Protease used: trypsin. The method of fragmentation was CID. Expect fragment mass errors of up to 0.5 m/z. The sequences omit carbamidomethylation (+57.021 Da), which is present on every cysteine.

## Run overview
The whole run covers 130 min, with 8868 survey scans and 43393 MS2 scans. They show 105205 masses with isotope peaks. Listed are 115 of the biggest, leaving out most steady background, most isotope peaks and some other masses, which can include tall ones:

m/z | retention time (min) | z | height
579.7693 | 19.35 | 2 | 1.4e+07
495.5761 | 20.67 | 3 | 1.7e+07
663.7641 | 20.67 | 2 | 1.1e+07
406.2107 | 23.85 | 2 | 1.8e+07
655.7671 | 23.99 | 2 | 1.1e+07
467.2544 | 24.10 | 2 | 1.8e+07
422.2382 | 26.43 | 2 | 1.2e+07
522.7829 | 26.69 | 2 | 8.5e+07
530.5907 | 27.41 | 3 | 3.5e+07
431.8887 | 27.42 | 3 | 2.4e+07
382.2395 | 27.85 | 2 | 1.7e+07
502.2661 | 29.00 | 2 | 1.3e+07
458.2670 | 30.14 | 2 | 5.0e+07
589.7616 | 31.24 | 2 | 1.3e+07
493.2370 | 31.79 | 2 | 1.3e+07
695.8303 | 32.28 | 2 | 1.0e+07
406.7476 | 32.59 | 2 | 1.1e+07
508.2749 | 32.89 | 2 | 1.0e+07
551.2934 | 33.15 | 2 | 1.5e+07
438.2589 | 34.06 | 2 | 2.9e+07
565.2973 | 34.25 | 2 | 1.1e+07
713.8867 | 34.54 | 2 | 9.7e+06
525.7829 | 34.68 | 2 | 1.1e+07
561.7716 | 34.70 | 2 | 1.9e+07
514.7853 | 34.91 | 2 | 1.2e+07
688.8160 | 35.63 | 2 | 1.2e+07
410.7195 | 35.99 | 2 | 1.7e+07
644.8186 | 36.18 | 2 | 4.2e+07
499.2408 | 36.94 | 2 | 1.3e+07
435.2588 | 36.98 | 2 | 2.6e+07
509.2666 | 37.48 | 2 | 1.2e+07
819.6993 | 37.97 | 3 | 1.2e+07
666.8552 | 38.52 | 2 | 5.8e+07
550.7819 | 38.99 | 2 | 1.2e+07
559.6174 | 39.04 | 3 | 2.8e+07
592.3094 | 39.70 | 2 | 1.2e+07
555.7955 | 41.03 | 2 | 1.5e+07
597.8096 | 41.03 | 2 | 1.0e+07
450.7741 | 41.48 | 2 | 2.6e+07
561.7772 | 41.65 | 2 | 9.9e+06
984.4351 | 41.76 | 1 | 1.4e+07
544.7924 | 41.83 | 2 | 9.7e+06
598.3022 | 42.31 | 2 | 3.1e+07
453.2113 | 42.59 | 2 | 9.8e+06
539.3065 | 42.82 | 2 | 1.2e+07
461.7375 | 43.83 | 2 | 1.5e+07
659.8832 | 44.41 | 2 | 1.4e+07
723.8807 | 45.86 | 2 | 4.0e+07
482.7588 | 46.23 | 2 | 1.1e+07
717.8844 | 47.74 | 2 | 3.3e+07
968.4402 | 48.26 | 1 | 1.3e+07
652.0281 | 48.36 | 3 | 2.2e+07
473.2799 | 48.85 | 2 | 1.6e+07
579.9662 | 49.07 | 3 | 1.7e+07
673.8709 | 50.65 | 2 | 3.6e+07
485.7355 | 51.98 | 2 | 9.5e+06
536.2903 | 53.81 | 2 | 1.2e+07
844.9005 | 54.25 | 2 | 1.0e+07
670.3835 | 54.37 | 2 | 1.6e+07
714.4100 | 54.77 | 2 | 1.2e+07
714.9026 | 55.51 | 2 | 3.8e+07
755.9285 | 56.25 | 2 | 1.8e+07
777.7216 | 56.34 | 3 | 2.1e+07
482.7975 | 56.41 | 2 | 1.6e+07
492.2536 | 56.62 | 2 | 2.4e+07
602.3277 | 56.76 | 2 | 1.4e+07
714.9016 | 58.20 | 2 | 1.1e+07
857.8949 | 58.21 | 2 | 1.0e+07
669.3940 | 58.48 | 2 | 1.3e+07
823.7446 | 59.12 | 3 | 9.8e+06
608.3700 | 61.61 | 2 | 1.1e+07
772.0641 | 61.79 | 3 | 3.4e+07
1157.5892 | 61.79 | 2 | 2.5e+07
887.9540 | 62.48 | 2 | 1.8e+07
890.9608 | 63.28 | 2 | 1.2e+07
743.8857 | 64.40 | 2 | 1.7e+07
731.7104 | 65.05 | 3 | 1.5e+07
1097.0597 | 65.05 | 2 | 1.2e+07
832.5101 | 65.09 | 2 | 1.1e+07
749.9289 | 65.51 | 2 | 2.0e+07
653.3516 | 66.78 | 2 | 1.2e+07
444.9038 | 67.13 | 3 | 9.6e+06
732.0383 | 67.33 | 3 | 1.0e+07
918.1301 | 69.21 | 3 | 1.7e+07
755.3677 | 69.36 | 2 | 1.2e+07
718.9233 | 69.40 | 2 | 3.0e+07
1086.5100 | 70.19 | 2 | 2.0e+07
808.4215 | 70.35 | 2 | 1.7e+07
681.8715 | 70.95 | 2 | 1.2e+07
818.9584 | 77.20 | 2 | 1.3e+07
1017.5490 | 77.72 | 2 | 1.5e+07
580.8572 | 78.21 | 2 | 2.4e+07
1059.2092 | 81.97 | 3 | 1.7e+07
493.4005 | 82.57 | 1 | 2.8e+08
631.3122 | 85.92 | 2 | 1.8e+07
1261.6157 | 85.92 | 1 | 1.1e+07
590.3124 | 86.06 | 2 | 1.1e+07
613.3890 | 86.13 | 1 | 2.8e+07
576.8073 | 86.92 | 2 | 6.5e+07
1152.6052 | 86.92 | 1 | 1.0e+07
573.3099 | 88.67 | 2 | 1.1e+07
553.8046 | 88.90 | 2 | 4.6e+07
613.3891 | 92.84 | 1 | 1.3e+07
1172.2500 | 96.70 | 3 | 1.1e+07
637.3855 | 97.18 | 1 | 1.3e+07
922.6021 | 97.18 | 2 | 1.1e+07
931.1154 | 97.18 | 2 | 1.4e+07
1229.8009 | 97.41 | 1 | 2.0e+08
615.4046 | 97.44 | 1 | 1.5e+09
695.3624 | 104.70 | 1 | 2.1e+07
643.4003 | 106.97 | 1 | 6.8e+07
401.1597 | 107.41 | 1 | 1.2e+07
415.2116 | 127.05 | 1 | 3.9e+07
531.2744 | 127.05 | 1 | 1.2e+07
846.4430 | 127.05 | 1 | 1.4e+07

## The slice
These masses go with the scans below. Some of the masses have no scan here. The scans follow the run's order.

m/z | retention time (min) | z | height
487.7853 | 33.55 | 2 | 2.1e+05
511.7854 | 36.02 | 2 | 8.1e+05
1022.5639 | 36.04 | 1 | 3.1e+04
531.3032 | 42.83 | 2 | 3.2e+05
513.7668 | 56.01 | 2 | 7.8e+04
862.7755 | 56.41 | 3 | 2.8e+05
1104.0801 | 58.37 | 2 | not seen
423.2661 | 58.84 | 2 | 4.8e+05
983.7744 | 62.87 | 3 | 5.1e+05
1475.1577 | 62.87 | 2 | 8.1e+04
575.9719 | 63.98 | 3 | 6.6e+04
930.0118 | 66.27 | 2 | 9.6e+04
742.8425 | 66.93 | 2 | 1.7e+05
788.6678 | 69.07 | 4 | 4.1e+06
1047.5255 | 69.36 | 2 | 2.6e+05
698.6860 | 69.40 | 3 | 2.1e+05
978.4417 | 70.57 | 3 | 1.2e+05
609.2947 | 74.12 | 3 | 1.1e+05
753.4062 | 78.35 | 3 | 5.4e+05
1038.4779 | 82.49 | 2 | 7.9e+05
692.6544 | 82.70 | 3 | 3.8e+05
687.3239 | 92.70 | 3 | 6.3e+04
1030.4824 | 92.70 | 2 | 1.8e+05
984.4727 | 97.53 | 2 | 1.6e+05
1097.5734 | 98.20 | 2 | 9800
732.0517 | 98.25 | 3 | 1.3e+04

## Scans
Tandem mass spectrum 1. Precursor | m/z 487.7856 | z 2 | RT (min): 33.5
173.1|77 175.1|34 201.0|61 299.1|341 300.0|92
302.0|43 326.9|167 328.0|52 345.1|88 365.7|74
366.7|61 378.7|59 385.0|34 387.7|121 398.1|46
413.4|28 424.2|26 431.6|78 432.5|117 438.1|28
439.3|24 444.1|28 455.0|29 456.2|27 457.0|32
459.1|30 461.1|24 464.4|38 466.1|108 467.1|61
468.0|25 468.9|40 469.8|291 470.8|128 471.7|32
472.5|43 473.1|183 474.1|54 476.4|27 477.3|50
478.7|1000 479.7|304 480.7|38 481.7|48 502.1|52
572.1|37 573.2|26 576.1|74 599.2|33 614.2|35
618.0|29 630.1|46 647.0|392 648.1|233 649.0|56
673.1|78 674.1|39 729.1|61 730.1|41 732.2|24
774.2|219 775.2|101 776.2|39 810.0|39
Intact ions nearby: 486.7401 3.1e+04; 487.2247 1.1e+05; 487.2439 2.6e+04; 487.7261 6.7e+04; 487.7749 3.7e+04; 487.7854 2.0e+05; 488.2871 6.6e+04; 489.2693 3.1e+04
Call: SLTTVQGLR (confidence 99%)
Fragment matches: 175.1 is y1; 345.1 is y3; 473.1 is y4; 572.1 is y5; 774.2 is y7; 387.7 is y7(2+); 201.0 is b2; 302.0 is b3; 502.1 is b5; 385.0 is b4-18; 173.1 is a2; 478.7 is precursor-18(2+); 474.1 is y4 isotope; 775.2 is y7 isotope

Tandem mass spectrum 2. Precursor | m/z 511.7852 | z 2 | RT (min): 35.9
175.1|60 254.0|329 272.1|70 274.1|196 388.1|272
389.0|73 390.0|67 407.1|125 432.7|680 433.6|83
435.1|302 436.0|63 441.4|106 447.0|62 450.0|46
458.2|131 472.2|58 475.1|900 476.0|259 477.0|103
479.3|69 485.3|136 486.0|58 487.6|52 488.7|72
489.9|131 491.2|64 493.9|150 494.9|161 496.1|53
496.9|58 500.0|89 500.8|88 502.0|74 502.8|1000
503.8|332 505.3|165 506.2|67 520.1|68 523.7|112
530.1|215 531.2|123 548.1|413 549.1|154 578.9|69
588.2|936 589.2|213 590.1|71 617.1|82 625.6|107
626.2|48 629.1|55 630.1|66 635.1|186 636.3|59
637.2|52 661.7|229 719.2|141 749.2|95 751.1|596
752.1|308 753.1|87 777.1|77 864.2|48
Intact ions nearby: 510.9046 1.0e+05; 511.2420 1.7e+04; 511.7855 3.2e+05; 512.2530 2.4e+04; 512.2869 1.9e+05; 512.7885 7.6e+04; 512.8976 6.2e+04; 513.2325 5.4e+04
Call: GTIYLSNVR (confidence 99%)
Fragment matches: 175.1 is y1; 274.1 is y2; 388.1 is y3; 475.1 is y4; 588.2 is y5; 751.1 is y6; 432.7 is y7(2+); 272.1 is b3; 435.1 is b4; 548.1 is b5; 635.1 is b6; 749.2 is b7; 254.0 is b3-18; 530.1 is b5-18; 407.1 is a4; 502.8 is precursor-18(2+); 389.0 is y3 isotope; 436.0 is b4 isotope; 476.0 is y4 isotope; 549.1 is b5 isotope; 589.2 is y5 isotope; 636.3 is b6 isotope; 752.1 is y6 isotope

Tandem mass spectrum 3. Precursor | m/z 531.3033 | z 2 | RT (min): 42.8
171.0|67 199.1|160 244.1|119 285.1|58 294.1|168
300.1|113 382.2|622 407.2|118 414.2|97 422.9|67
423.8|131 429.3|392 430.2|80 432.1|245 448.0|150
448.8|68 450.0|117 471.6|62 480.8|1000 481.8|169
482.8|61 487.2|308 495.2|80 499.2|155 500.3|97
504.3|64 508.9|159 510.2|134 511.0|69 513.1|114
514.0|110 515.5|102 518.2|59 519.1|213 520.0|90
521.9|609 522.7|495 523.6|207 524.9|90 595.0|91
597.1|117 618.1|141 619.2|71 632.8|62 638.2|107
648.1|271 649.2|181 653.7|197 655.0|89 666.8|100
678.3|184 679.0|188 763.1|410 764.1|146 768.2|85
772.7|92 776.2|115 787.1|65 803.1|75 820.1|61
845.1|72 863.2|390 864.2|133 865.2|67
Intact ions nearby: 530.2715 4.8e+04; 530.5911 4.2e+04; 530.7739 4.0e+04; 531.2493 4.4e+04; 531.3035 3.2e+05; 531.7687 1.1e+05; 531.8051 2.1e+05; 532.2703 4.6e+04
Call: TPSQIQIFK (confidence 99%)
Fragment matches: 294.1 is y2; 407.2 is y3; 648.1 is y5; 776.2 is y6; 863.2 is y7; 432.1 is y7(2+); 480.8 is y8(2+); 199.1 is b2; 414.2 is b4; 655.0 is b6; 768.2 is b7; 518.2 is y4-17; 471.6 is y8-18(2+); 510.2 is b5-17; 638.2 is b6-17; 171.0 is a2; 521.9 is precursor-18(2+); 864.2 is y7 isotope

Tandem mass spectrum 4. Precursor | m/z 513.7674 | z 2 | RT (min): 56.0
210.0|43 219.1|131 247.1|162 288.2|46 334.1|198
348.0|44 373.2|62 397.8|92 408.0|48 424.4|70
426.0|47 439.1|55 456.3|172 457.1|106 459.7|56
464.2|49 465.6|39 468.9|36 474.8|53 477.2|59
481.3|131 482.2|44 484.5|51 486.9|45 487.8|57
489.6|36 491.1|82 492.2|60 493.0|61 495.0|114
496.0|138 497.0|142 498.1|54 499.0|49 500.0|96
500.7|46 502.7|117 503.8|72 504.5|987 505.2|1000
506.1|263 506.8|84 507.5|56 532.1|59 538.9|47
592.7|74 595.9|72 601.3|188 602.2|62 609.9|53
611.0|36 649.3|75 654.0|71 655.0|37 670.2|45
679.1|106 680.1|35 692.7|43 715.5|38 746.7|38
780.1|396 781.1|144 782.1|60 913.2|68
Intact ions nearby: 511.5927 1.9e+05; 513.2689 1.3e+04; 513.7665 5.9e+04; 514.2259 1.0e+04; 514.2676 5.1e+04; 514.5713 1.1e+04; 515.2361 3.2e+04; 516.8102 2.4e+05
Call: VFTFDELR (confidence 80%)
Fragment matches: 288.2 is y2; 532.1 is y4; 679.1 is y5; 780.1 is y6; 247.1 is b2; 348.0 is b3; 495.0 is b4; 477.2 is b4-18; 219.1 is a2; 504.5 is precursor-18(2+); 680.1 is y5 isotope; 781.1 is y6 isotope

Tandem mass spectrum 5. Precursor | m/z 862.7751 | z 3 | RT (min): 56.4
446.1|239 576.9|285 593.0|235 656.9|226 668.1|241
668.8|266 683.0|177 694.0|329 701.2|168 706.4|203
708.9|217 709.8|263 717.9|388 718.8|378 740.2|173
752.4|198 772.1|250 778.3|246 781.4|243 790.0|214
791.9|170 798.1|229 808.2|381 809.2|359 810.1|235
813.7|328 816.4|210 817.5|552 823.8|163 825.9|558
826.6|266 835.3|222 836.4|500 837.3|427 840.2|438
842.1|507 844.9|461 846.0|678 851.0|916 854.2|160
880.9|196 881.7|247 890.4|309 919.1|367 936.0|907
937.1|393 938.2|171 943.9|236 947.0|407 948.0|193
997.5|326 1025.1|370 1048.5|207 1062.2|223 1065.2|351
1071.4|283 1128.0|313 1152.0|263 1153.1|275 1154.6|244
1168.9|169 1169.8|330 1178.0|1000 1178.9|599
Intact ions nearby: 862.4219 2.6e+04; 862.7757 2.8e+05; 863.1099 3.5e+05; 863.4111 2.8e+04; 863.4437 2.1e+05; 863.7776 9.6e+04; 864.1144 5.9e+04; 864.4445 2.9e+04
Call: DKITELGTPAPVLVSEGANTM[Oxidation]DVGR (confidence 99%)
Fragment matches: 446.1 is y4; 593.0 is y5; 694.0 is y6; 808.2 is y7; 936.0 is y9; 1065.2 is y10; 816.4 is y16(2+); 943.9 is y19(2+); 668.1 is b13(2+); 717.9 is b14(2+); 825.9 is b16(2+); 854.2 is b17(2+); 947.0 is b19(2+); 997.5 is b20(2+); 1178.0 is b23(2+); 740.2 is b7-17; 708.9 is b14-18(2+); 752.4 is b15-18(2+); 880.9 is b18-18(2+); 683.0 is y13(2+) or b6-17; 937.1 is y9 isotope

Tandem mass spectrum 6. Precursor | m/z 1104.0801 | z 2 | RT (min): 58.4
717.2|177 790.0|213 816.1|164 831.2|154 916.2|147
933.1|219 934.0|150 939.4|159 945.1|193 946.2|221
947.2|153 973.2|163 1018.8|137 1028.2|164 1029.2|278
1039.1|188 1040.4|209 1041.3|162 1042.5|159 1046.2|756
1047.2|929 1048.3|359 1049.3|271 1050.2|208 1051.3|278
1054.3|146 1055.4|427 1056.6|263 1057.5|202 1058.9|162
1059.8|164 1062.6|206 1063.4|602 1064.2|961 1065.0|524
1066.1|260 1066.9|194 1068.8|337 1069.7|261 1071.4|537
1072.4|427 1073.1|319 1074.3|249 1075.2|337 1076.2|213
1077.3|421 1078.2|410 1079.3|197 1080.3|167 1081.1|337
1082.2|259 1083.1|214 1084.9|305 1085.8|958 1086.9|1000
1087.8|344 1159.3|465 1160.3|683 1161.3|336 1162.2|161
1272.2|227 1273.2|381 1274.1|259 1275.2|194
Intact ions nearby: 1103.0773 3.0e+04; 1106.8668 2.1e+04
Call: M[Oxidation]IQTASGEVIITNDGATILNK at M+2 (confidence 45%)
Fragment matches: 831.2 is y8; 945.1 is y9; 933.1 is b9; 816.1 is b8-18; 916.2 is b9-17; 1028.2 is b10-18 or y10-18; 1046.2 is y10 or b10; 1159.3 is y11 or b11; 934.0 is b9 isotope

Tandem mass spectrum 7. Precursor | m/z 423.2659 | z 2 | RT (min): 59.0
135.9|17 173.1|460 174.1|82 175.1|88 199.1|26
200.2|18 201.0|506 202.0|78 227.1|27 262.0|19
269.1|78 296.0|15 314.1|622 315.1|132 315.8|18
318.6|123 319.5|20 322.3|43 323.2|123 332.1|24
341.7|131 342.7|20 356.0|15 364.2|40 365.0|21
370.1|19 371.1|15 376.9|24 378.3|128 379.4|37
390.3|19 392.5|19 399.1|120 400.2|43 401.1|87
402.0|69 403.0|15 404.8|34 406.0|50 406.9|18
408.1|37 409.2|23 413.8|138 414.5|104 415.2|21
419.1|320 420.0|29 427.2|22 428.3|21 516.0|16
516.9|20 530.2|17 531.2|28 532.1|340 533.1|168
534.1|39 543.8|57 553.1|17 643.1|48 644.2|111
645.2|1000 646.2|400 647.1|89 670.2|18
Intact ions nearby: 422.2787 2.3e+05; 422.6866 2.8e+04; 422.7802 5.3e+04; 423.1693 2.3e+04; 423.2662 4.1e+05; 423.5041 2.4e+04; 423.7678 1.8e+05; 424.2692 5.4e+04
Call: SLLIPFR (confidence 90%)
Fragment matches: 175.1 is y1; 419.1 is y3; 532.1 is y4; 645.2 is y5; 323.2 is y5(2+); 201.0 is b2; 314.1 is b3; 427.2 is b4; 401.1 is y3-18; 173.1 is a2; 414.5 is precursor-18(2+); 420.0 is y3 isotope; 646.2 is y5 isotope

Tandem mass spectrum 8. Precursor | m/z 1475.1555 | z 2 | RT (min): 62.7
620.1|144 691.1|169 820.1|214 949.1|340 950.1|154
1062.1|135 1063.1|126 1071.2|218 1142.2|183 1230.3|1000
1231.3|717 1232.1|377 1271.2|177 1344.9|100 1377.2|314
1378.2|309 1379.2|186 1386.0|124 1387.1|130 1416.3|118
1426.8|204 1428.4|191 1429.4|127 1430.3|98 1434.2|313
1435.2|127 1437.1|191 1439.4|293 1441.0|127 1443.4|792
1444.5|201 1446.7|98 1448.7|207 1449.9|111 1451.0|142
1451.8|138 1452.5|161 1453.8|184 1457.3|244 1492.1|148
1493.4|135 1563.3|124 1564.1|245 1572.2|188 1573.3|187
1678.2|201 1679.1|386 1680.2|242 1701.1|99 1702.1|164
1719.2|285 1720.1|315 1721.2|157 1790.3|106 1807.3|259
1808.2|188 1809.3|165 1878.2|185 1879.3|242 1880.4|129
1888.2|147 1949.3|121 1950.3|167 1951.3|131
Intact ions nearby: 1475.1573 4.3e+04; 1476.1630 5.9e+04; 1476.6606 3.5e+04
Call: LGLSIEEEEAAEDADM[Oxidation]PALEEAGAEESK (confidence 90%)
Fragment matches: 620.1 is y6; 691.1 is y7; 820.1 is y8; 949.1 is y9; 1062.1 is y10; 1230.3 is y12; 1377.2 is y13; 1563.3 is y15; 1678.2 is y16; 1807.3 is y17; 1071.2 is b10; 1142.2 is b11; 1271.2 is b12; 1457.3 is b14; 1572.2 is b15; 1439.4 is b14-18; 950.1 is y9 isotope; 1231.3 is y12 isotope; 1378.2 is y13 isotope; 1573.3 is b15 isotope; 1808.2 is y17 isotope

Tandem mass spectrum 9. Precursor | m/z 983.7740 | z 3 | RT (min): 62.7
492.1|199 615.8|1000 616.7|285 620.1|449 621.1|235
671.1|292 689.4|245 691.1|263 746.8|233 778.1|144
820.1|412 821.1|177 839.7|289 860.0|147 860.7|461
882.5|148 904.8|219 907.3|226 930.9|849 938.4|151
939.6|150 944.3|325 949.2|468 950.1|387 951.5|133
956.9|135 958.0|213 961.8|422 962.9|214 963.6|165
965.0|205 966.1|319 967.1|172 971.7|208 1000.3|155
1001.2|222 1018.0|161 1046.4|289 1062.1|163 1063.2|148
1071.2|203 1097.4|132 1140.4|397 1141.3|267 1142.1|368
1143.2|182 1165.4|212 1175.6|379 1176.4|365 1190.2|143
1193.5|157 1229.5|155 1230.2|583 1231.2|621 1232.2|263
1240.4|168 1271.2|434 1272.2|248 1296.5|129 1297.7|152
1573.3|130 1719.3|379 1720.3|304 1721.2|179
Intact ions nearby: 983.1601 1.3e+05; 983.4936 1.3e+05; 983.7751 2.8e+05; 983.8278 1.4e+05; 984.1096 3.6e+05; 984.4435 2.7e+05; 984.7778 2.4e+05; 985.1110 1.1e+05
The same neutral mass as scan 8, at another charge and at about the same time. Shared peaks include scan 8's b11, b12, y6, y7, y8, y9, y10 and y12.
Call: LGLSIEEEEAAEDADM[Oxidation]PALEEAGAEESK (confidence 90%)
Fragment matches: 492.1 is y4; 620.1 is y6; 691.1 is y7; 820.1 is y8; 949.2 is y9; 1062.1 is y10; 1230.2 is y12; 615.8 is y12(2+); 746.8 is y14(2+); 839.7 is y16(2+); 1000.3 is b9; 1071.2 is b10; 1142.1 is b11; 1271.2 is b12; 1719.3 is b16; 860.7 is b16(2+); 944.3 is b18(2+); 1001.2 is b19(2+); 1165.4 is b22(2+); 1229.5 is b24(2+); 621.1 is y6 isotope; 821.1 is y8 isotope; 1143.2 is b11 isotope; 1272.2 is b12 isotope; 1720.3 is b16 isotope

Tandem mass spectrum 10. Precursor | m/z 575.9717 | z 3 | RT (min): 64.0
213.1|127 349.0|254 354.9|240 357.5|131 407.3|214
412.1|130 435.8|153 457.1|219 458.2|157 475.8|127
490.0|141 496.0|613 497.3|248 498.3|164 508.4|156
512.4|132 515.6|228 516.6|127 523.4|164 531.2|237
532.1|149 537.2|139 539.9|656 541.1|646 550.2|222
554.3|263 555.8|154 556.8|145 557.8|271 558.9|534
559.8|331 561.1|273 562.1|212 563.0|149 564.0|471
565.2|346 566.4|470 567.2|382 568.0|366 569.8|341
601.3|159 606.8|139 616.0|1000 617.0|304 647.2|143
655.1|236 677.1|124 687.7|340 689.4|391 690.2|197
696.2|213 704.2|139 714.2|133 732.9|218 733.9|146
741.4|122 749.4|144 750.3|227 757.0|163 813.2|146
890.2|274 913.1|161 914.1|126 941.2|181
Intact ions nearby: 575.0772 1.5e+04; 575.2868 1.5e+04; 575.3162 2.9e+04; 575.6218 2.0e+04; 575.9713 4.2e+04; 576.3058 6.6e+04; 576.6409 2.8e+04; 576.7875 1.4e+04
Call: KVPEFLVGCSLFSSR (confidence 99%)
Fragment matches: 496.0 is y4; 696.2 is y6; 457.1 is y8(2+); 601.3 is b5; 407.3 is b7(2+); 435.8 is b8(2+); 616.0 is b11(2+); 689.4 is b12(2+); 732.9 is b13(2+)

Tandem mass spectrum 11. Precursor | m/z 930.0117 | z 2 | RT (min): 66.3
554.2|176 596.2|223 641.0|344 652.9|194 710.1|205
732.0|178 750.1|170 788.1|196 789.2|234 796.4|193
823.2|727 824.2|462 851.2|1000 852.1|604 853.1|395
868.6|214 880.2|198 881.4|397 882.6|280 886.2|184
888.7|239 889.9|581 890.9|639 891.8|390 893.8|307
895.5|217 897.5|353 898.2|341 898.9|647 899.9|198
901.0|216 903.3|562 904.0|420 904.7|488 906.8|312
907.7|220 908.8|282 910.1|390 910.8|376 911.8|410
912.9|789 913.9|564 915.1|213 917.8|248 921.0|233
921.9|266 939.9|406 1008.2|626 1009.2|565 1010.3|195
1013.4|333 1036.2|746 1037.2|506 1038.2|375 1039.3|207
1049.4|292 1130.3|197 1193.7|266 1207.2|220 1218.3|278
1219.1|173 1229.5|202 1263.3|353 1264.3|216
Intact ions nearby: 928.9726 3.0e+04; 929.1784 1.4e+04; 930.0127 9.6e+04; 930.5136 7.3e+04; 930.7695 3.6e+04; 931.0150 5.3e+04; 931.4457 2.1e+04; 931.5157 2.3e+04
Call: VAIIGAAGGIGQPLSM[Oxidation]LM[Oxidation]K (confidence 50%) or VAILGAAGGIGQPLSM[Oxidation]LM[Oxidation]K (confidence 50%)
Fragment matches (best match): 554.2 is y4; 641.0 is y5; 851.2 is y7; 1036.2 is y9; 1263.3 is y12; 788.1 is y16(2+); 596.2 is b7; 710.1 is b9; 823.2 is b10; 880.2 is b11; 1008.2 is b12; 1218.3 is b14; 921.0 is precursor-18(2+); 824.2 is b10 isotope; 852.1 is y7 isotope; 1037.2 is y9 isotope; 1219.1 is b14 isotope; 1264.3 is y12 isotope

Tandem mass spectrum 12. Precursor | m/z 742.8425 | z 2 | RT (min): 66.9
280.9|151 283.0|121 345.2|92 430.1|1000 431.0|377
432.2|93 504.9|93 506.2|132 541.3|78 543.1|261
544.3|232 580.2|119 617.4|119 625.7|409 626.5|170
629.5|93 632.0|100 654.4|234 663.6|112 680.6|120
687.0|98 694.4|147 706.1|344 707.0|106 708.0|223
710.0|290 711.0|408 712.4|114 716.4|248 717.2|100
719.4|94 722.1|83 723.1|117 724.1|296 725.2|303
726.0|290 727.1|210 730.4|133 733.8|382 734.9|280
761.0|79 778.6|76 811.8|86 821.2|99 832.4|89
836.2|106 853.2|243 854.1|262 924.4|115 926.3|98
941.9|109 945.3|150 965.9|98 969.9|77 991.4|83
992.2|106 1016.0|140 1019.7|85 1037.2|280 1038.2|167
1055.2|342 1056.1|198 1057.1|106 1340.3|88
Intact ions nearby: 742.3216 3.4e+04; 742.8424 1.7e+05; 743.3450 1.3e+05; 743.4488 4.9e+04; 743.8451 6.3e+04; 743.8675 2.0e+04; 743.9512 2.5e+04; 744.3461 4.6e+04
Call: SFSM[Oxidation]YFYLPDAK (confidence 90%)
Fragment matches: 430.1 is y4; 543.1 is y5; 706.1 is y6; 853.2 is y7; 625.7 is y10(2+); 632.0 is b5; 1055.2 is b8; 761.0 is b6-18; 733.8 is precursor-18(2+); 431.0 is y4 isotope; 707.0 is y6 isotope; 1056.1 is b8 isotope

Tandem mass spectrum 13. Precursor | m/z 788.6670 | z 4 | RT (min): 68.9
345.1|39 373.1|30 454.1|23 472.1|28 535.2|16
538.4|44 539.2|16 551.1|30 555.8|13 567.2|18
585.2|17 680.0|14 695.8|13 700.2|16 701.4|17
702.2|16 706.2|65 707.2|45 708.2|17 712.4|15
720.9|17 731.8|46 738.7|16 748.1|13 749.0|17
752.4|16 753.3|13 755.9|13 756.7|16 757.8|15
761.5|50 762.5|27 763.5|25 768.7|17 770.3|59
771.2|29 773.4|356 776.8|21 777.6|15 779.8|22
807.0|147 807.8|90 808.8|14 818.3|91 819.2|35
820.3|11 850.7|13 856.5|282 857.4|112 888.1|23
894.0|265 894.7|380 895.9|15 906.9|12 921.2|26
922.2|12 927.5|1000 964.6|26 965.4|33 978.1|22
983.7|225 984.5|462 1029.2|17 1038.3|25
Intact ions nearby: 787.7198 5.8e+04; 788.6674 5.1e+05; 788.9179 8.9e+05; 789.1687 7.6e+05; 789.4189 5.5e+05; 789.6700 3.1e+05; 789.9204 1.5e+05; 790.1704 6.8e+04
Call: TTGIVLDSGDGVSHTVPIYEGYALPHAILR (confidence 80%) or TTGIVLDSGDGVSHTVPIYEGFSLPHAILR (confidence 10%)
Fragment matches (best match): 706.2 is y6; 807.0 is y14(2+); 818.3 is y23(3+); 927.5 is y26(3+); 983.7 is y28(3+); 373.1 is b4; 770.3 is b16(2+); 856.5 is y15(2+) or y24(3+); 894.0 is y25(3+) or b26(3+)

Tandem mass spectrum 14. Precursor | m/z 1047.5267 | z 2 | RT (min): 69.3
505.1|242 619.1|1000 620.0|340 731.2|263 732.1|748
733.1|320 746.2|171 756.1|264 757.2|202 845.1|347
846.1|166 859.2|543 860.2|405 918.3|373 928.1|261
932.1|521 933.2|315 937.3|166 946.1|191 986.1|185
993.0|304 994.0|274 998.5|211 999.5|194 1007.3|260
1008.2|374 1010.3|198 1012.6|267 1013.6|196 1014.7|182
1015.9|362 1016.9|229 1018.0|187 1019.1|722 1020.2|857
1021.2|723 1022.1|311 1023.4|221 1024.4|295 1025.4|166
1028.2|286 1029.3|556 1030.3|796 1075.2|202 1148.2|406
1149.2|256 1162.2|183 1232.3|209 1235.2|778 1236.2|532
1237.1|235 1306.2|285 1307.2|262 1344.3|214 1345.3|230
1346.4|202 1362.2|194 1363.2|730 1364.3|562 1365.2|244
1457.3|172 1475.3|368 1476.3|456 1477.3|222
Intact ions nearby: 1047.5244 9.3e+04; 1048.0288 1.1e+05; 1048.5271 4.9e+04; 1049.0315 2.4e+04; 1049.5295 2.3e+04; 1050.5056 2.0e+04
Call: IFVEELGASESSLLNCTPK (confidence 99%)
Fragment matches: 505.1 is y4; 619.1 is y5; 732.1 is y6; 845.1 is y7; 932.1 is y8; 1019.1 is y9; 1148.2 is y10; 1235.2 is y11; 1306.2 is y12; 1363.2 is y13; 1476.3 is y14; 731.2 is b6; 859.2 is b8; 946.1 is b9; 1075.2 is b10; 1162.2 is b11; 1362.2 is b13; 1475.3 is b14; 928.1 is b9-18; 1344.3 is b13-18; 1457.3 is b14-18; 620.0 is y5 isotope; 733.1 is y6 isotope; 846.1 is y7 isotope; 933.2 is y8 isotope; 1149.2 is y10 isotope; 1236.2 is y11 isotope; 1307.2 is y12 isotope; 1364.3 is y13 isotope; 1477.3 is y14 isotope

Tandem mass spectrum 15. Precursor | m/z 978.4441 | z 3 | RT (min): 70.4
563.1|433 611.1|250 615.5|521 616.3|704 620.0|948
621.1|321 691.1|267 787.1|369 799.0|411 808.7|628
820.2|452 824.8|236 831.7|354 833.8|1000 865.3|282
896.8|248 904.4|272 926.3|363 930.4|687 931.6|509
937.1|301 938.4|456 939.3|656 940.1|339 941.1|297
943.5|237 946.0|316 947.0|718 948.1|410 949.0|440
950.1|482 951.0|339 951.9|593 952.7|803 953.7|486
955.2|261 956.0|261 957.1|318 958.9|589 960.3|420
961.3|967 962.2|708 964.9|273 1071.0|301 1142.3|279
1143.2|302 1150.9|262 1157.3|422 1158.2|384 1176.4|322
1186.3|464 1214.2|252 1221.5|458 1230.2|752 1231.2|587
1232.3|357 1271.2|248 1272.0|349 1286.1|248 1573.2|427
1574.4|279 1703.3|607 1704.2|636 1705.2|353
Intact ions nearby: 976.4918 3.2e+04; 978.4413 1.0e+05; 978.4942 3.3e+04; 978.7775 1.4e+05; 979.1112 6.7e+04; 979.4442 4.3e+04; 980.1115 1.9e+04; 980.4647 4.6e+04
Compared with scan 8, the neutral mass is about 15.99 Da lighter. The peaks in common include scan 8's b11, b12, y6, y7, y8, y9 and y12.
Call: LGLSIEEEEAAEDADMPALEEAGAEESK (confidence 90%)
Fragment matches: 563.1 is y5; 620.0 is y6; 691.1 is y7; 820.2 is y8; 949.0 is y9; 1230.2 is y12; 831.7 is y16(2+); 896.8 is y17(2+); 1142.3 is b11; 1271.2 is b12; 787.1 is b15(2+); 1157.3 is b22(2+); 1186.3 is b23(2+); 1221.5 is b24(2+); 1286.1 is b25(2+); 621.1 is y6 isotope; 1231.2 is y12 isotope

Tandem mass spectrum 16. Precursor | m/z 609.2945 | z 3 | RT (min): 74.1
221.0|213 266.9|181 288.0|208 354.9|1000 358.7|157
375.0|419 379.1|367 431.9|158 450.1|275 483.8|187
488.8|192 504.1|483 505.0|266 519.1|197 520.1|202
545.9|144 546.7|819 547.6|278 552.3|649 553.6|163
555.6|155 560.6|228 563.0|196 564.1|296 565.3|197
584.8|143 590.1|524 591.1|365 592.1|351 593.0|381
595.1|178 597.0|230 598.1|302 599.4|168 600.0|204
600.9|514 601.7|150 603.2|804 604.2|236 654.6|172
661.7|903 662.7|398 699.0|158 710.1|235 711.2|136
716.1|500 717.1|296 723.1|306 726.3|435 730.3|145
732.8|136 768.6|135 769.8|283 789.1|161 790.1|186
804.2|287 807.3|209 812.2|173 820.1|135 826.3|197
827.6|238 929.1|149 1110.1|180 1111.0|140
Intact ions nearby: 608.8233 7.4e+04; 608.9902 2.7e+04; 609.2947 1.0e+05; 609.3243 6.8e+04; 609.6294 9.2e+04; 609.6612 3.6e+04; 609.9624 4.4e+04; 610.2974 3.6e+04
Call: YSM[Oxidation]DLYASYIVESLR (confidence 99%)
Fragment matches: 288.0 is y2; 375.0 is y3; 504.1 is y4; 603.2 is y5; 716.1 is y6; 358.7 is y6(2+); 483.8 is y8(2+); 519.1 is y9(2+); 600.9 is y10(2+); 789.1 is b6; 1110.1 is b9; 555.6 is b9(2+); 661.7 is b11(2+); 726.3 is b12(2+); 769.8 is b13(2+); 826.3 is b14(2+); 546.7 is b9-18(2+); 604.2 is y5 isotope; 717.1 is y6 isotope; 1111.0 is b9 isotope

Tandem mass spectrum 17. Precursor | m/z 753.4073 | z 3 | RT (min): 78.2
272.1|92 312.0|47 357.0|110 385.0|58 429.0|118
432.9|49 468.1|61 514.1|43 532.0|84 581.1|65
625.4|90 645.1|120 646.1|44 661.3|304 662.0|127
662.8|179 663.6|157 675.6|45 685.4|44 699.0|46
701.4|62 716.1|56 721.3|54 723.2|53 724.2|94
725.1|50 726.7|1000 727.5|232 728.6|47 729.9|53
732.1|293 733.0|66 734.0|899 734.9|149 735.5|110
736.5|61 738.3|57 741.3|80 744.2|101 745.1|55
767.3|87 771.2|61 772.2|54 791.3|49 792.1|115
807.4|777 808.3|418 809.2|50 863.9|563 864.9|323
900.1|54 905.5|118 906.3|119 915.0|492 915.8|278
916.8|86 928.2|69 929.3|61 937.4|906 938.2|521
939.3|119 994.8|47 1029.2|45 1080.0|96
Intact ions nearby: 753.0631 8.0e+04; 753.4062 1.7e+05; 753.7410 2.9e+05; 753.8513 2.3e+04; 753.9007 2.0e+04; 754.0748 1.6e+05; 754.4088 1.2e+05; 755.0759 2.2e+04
Call: VGDIM[Oxidation]IFPQSLLHFQVNVGK (confidence 99%)
Fragment matches: 685.4 is y12(2+); 734.0 is y13(2+); 807.4 is y14(2+); 863.9 is y15(2+); 937.4 is y16(2+); 625.4 is y16(3+); 1080.0 is y19(2+); 272.1 is b3

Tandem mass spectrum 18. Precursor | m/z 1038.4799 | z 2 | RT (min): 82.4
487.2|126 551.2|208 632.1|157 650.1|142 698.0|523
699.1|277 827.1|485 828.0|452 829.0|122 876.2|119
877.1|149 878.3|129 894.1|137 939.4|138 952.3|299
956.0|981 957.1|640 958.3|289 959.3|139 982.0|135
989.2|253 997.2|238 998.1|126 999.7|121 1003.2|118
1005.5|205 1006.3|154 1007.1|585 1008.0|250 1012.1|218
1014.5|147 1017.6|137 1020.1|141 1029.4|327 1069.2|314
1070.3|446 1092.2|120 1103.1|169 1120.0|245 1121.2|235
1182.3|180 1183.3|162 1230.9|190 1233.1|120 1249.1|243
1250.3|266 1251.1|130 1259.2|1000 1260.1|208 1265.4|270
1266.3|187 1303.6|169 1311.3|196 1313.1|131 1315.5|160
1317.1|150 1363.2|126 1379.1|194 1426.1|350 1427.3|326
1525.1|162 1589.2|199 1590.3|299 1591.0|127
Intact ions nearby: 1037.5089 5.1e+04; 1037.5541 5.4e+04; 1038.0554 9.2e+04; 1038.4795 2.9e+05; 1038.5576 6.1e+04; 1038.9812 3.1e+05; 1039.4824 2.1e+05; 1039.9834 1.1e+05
Call: ATGQEYDELLEEFM[Oxidation]SAVK (confidence 99%)
Fragment matches: 698.0 is y6; 827.1 is y7; 956.0 is y8; 1069.2 is y9; 1182.3 is y10; 1311.3 is y11; 952.3 is y16(2+); 650.1 is b6; 894.1 is b8; 1007.1 is b9; 1249.1 is b11; 877.1 is b8-17; 989.2 is b9-18; 1092.2 is a10; 1029.4 is precursor-18(2+); 699.1 is y6 isotope; 957.1 is y8 isotope; 1008.0 is b9 isotope; 1183.3 is y10 isotope

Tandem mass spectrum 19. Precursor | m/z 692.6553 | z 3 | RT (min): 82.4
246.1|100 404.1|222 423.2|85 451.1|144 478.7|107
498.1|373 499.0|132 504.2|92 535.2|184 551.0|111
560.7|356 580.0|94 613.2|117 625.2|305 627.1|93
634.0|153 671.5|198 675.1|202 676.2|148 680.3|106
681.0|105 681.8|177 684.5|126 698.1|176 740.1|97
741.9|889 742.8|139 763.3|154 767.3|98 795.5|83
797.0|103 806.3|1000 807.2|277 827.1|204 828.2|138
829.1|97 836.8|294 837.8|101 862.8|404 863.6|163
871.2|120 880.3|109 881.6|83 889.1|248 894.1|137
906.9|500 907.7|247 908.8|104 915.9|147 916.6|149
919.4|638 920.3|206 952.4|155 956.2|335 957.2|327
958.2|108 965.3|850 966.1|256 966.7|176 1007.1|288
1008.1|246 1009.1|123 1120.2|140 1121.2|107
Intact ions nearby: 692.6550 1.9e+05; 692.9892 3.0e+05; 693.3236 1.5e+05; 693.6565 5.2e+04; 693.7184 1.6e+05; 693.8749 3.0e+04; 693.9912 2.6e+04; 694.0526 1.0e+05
The same neutral mass as scan 18, at another charge and at about the same time. Recurring here: that scan's b8, b9, y6, y7, y8 and y16(2+).
Call: ATGQEYDELLEEFM[Oxidation]SAVK (confidence 90%)
Fragment matches: 246.1 is y2; 404.1 is y4; 551.0 is y5; 698.1 is y6; 827.1 is y7; 956.2 is y8; 478.7 is y8(2+); 535.2 is y9(2+); 795.5 is y13(2+); 952.4 is y16(2+); 894.1 is b8; 1007.1 is b9; 504.2 is b9(2+); 1120.2 is b10; 560.7 is b10(2+); 625.2 is b11(2+); 763.3 is b13(2+); 836.8 is b14(2+); 880.3 is b15(2+); 915.9 is b16(2+); 965.3 is b17(2+); 906.9 is b16-18(2+); 828.2 is y7 isotope; 1121.2 is b10 isotope

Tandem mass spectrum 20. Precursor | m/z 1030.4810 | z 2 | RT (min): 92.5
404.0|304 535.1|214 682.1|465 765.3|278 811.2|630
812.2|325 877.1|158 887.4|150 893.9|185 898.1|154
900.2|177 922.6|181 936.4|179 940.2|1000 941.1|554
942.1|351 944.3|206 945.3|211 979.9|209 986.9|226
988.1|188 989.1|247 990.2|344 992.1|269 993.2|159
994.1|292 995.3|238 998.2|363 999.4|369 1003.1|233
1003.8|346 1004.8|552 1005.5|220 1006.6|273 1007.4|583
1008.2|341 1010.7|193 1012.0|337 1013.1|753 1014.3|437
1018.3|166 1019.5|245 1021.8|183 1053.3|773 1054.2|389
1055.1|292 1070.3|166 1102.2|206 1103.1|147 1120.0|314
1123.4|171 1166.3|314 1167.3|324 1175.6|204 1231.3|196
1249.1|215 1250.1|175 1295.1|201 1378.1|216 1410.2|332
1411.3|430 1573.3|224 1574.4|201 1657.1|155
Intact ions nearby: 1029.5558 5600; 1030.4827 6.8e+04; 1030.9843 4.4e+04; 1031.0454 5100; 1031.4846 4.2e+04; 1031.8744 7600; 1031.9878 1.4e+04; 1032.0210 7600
Against scan 19, this peptide measures about 16.00 Da lighter. Recurring here: scan 19's b8, b9, b10 and y4. Shifted by that mass, divided by the ion's charge: scan 19's y5 to 535.1, y6 to 682.1, y7 to 811.2, y8 to 940.2, y16(2+) to 944.3.
Call: ATGQEYDELLEEFMSAVK (confidence 99%)
Fragment matches: 404.0 is y4; 535.1 is y5; 682.1 is y6; 811.2 is y7; 940.2 is y8; 1053.3 is y9; 1166.3 is y10; 1410.2 is y12; 944.3 is y16(2+); 765.3 is b7; 893.9 is b8; 1007.4 is b9; 1120.0 is b10; 1378.1 is b12; 877.1 is b8-17; 989.1 is b9-18; 1102.2 is b10-18; 1231.3 is b11-18; 812.2 is y7 isotope; 941.1 is y8 isotope; 1008.2 is b9 isotope; 1054.2 is y9 isotope; 1103.1 is b10-18 isotope

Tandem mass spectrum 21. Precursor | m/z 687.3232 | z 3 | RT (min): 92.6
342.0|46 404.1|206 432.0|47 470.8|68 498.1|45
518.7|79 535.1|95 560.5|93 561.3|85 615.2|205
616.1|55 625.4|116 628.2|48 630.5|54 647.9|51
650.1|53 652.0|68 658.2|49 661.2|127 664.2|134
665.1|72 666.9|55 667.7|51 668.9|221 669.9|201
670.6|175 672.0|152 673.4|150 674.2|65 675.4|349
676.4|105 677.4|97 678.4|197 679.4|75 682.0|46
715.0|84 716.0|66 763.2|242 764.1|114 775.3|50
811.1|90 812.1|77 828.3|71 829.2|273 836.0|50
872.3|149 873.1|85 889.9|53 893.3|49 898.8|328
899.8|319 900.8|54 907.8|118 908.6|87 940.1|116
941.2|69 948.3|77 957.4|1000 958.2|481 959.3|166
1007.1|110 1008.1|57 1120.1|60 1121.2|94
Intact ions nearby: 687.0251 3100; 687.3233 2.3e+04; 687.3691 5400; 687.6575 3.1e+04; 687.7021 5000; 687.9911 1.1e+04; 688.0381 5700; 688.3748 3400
The same neutral mass as scan 20, in a different charge state and at about the same time. The peaks in common include that scan's b9, y4, y5, y6, y7 and y8.
Call: ATGQEYDELLEEFMSAVK (confidence 90%)
Fragment matches: 404.1 is y4; 535.1 is y5; 682.0 is y6; 811.1 is y7; 940.1 is y8; 650.1 is b6; 1007.1 is b9; 560.5 is b10(2+); 625.4 is b11(2+); 763.2 is b13(2+); 829.2 is b14(2+); 872.3 is b15(2+); 907.8 is b16(2+); 957.4 is b17(2+); 664.2 is y6-18; 898.8 is b16-18(2+); 941.2 is y8 isotope; 1008.1 is b9 isotope

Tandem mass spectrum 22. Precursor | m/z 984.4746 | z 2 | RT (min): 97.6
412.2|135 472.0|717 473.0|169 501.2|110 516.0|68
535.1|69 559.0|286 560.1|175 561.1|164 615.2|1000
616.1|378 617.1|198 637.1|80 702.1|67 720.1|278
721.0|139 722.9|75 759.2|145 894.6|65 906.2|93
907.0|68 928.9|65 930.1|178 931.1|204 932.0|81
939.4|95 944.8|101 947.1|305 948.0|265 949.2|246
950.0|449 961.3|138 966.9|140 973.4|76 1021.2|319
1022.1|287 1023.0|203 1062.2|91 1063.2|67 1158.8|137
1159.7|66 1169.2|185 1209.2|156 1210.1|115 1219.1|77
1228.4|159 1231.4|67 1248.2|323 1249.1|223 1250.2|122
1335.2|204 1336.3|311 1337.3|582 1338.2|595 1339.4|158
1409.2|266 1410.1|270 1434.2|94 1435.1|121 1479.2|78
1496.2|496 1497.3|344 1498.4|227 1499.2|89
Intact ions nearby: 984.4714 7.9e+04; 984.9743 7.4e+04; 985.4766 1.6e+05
Call: GSFELWNLDFSLSPPTSA (confidence 90%)
Fragment matches: 472.0 is y5; 559.0 is y6; 759.2 is y8; 906.2 is y9; 1021.2 is y10; 1248.2 is y12; 1434.2 is y13; 720.1 is b6; 947.1 is b8; 1062.2 is b9; 1209.2 is b10; 1496.2 is b13; 1231.4 is y12-17; 516.0 is b5-18; 702.1 is b6-18; 930.1 is b8-17; 473.0 is y5 isotope; 721.0 is b6 isotope; 907.0 is y9 isotope; 1063.2 is b9 isotope; 1210.1 is b10 isotope; 1249.1 is y12 isotope; 1497.3 is b13 isotope

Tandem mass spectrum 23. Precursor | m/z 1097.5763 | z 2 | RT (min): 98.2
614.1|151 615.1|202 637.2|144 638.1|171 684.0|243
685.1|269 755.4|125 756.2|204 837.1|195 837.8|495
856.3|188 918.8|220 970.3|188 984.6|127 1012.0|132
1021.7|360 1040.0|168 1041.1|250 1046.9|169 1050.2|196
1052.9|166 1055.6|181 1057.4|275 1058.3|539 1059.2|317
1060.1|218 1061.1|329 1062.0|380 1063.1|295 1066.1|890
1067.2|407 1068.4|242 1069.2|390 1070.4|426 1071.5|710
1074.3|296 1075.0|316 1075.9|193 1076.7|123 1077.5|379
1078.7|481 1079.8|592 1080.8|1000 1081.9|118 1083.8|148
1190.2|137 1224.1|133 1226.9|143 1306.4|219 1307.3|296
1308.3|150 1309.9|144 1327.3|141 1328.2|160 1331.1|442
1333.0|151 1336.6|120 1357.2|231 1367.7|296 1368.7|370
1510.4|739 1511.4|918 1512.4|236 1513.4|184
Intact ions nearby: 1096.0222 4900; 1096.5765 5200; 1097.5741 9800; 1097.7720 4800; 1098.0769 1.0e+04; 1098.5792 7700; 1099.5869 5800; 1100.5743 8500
Call: DLEYYPSGSIVDGLAAALLAR (confidence 90%)
Fragment matches: 837.8 is y17(2+); 1040.0 is y20(2+); 984.6 is a9

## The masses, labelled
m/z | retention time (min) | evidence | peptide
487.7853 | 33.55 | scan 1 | SLTTVQGLR
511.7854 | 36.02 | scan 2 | GTIYLSNVR
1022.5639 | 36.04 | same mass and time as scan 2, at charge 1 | GTIYLSNVR
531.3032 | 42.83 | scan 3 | TPSQIQIFK
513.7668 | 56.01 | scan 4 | VFTFDELR (uncertain)
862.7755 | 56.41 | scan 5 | DKITELGTPAPVLVSEGANTM[Oxidation]DVGR
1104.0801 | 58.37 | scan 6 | M[Oxidation]IQTASGEVIITNDGATILNK at M+2 (only a guess)
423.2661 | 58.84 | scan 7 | SLLIPFR
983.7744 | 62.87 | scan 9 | LGLSIEEEEAAEDADM[Oxidation]PALEEAGAEESK
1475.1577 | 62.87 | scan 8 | LGLSIEEEEAAEDADM[Oxidation]PALEEAGAEESK
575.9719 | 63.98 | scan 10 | KVPEFLVGCSLFSSR
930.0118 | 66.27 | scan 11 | VAIIGAAGGIGQPLSM[Oxidation]LM[Oxidation]K (I or L uncertain)
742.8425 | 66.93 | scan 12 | SFSM[Oxidation]YFYLPDAK
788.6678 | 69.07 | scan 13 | TTGIVLDSGDGVSHTVPIYEGYALPHAILR (uncertain)
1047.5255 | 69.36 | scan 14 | IFVEELGASESSLLNCTPK
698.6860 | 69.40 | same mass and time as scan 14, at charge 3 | IFVEELGASESSLLNCTPK
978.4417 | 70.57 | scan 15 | LGLSIEEEEAAEDADMPALEEAGAEESK
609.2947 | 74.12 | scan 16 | YSM[Oxidation]DLYASYIVESLR
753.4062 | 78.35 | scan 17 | VGDIM[Oxidation]IFPQSLLHFQVNVGK
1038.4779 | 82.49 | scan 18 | ATGQEYDELLEEFM[Oxidation]SAVK
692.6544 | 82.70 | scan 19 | ATGQEYDELLEEFM[Oxidation]SAVK
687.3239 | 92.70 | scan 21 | ATGQEYDELLEEFMSAVK
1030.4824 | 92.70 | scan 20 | ATGQEYDELLEEFMSAVK
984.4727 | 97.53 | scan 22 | GSFELWNLDFSLSPPTSA
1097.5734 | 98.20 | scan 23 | DLEYYPSGSIVDGLAAALLAR
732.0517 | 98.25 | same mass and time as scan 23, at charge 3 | DLEYYPSGSIVDGLAAALLAR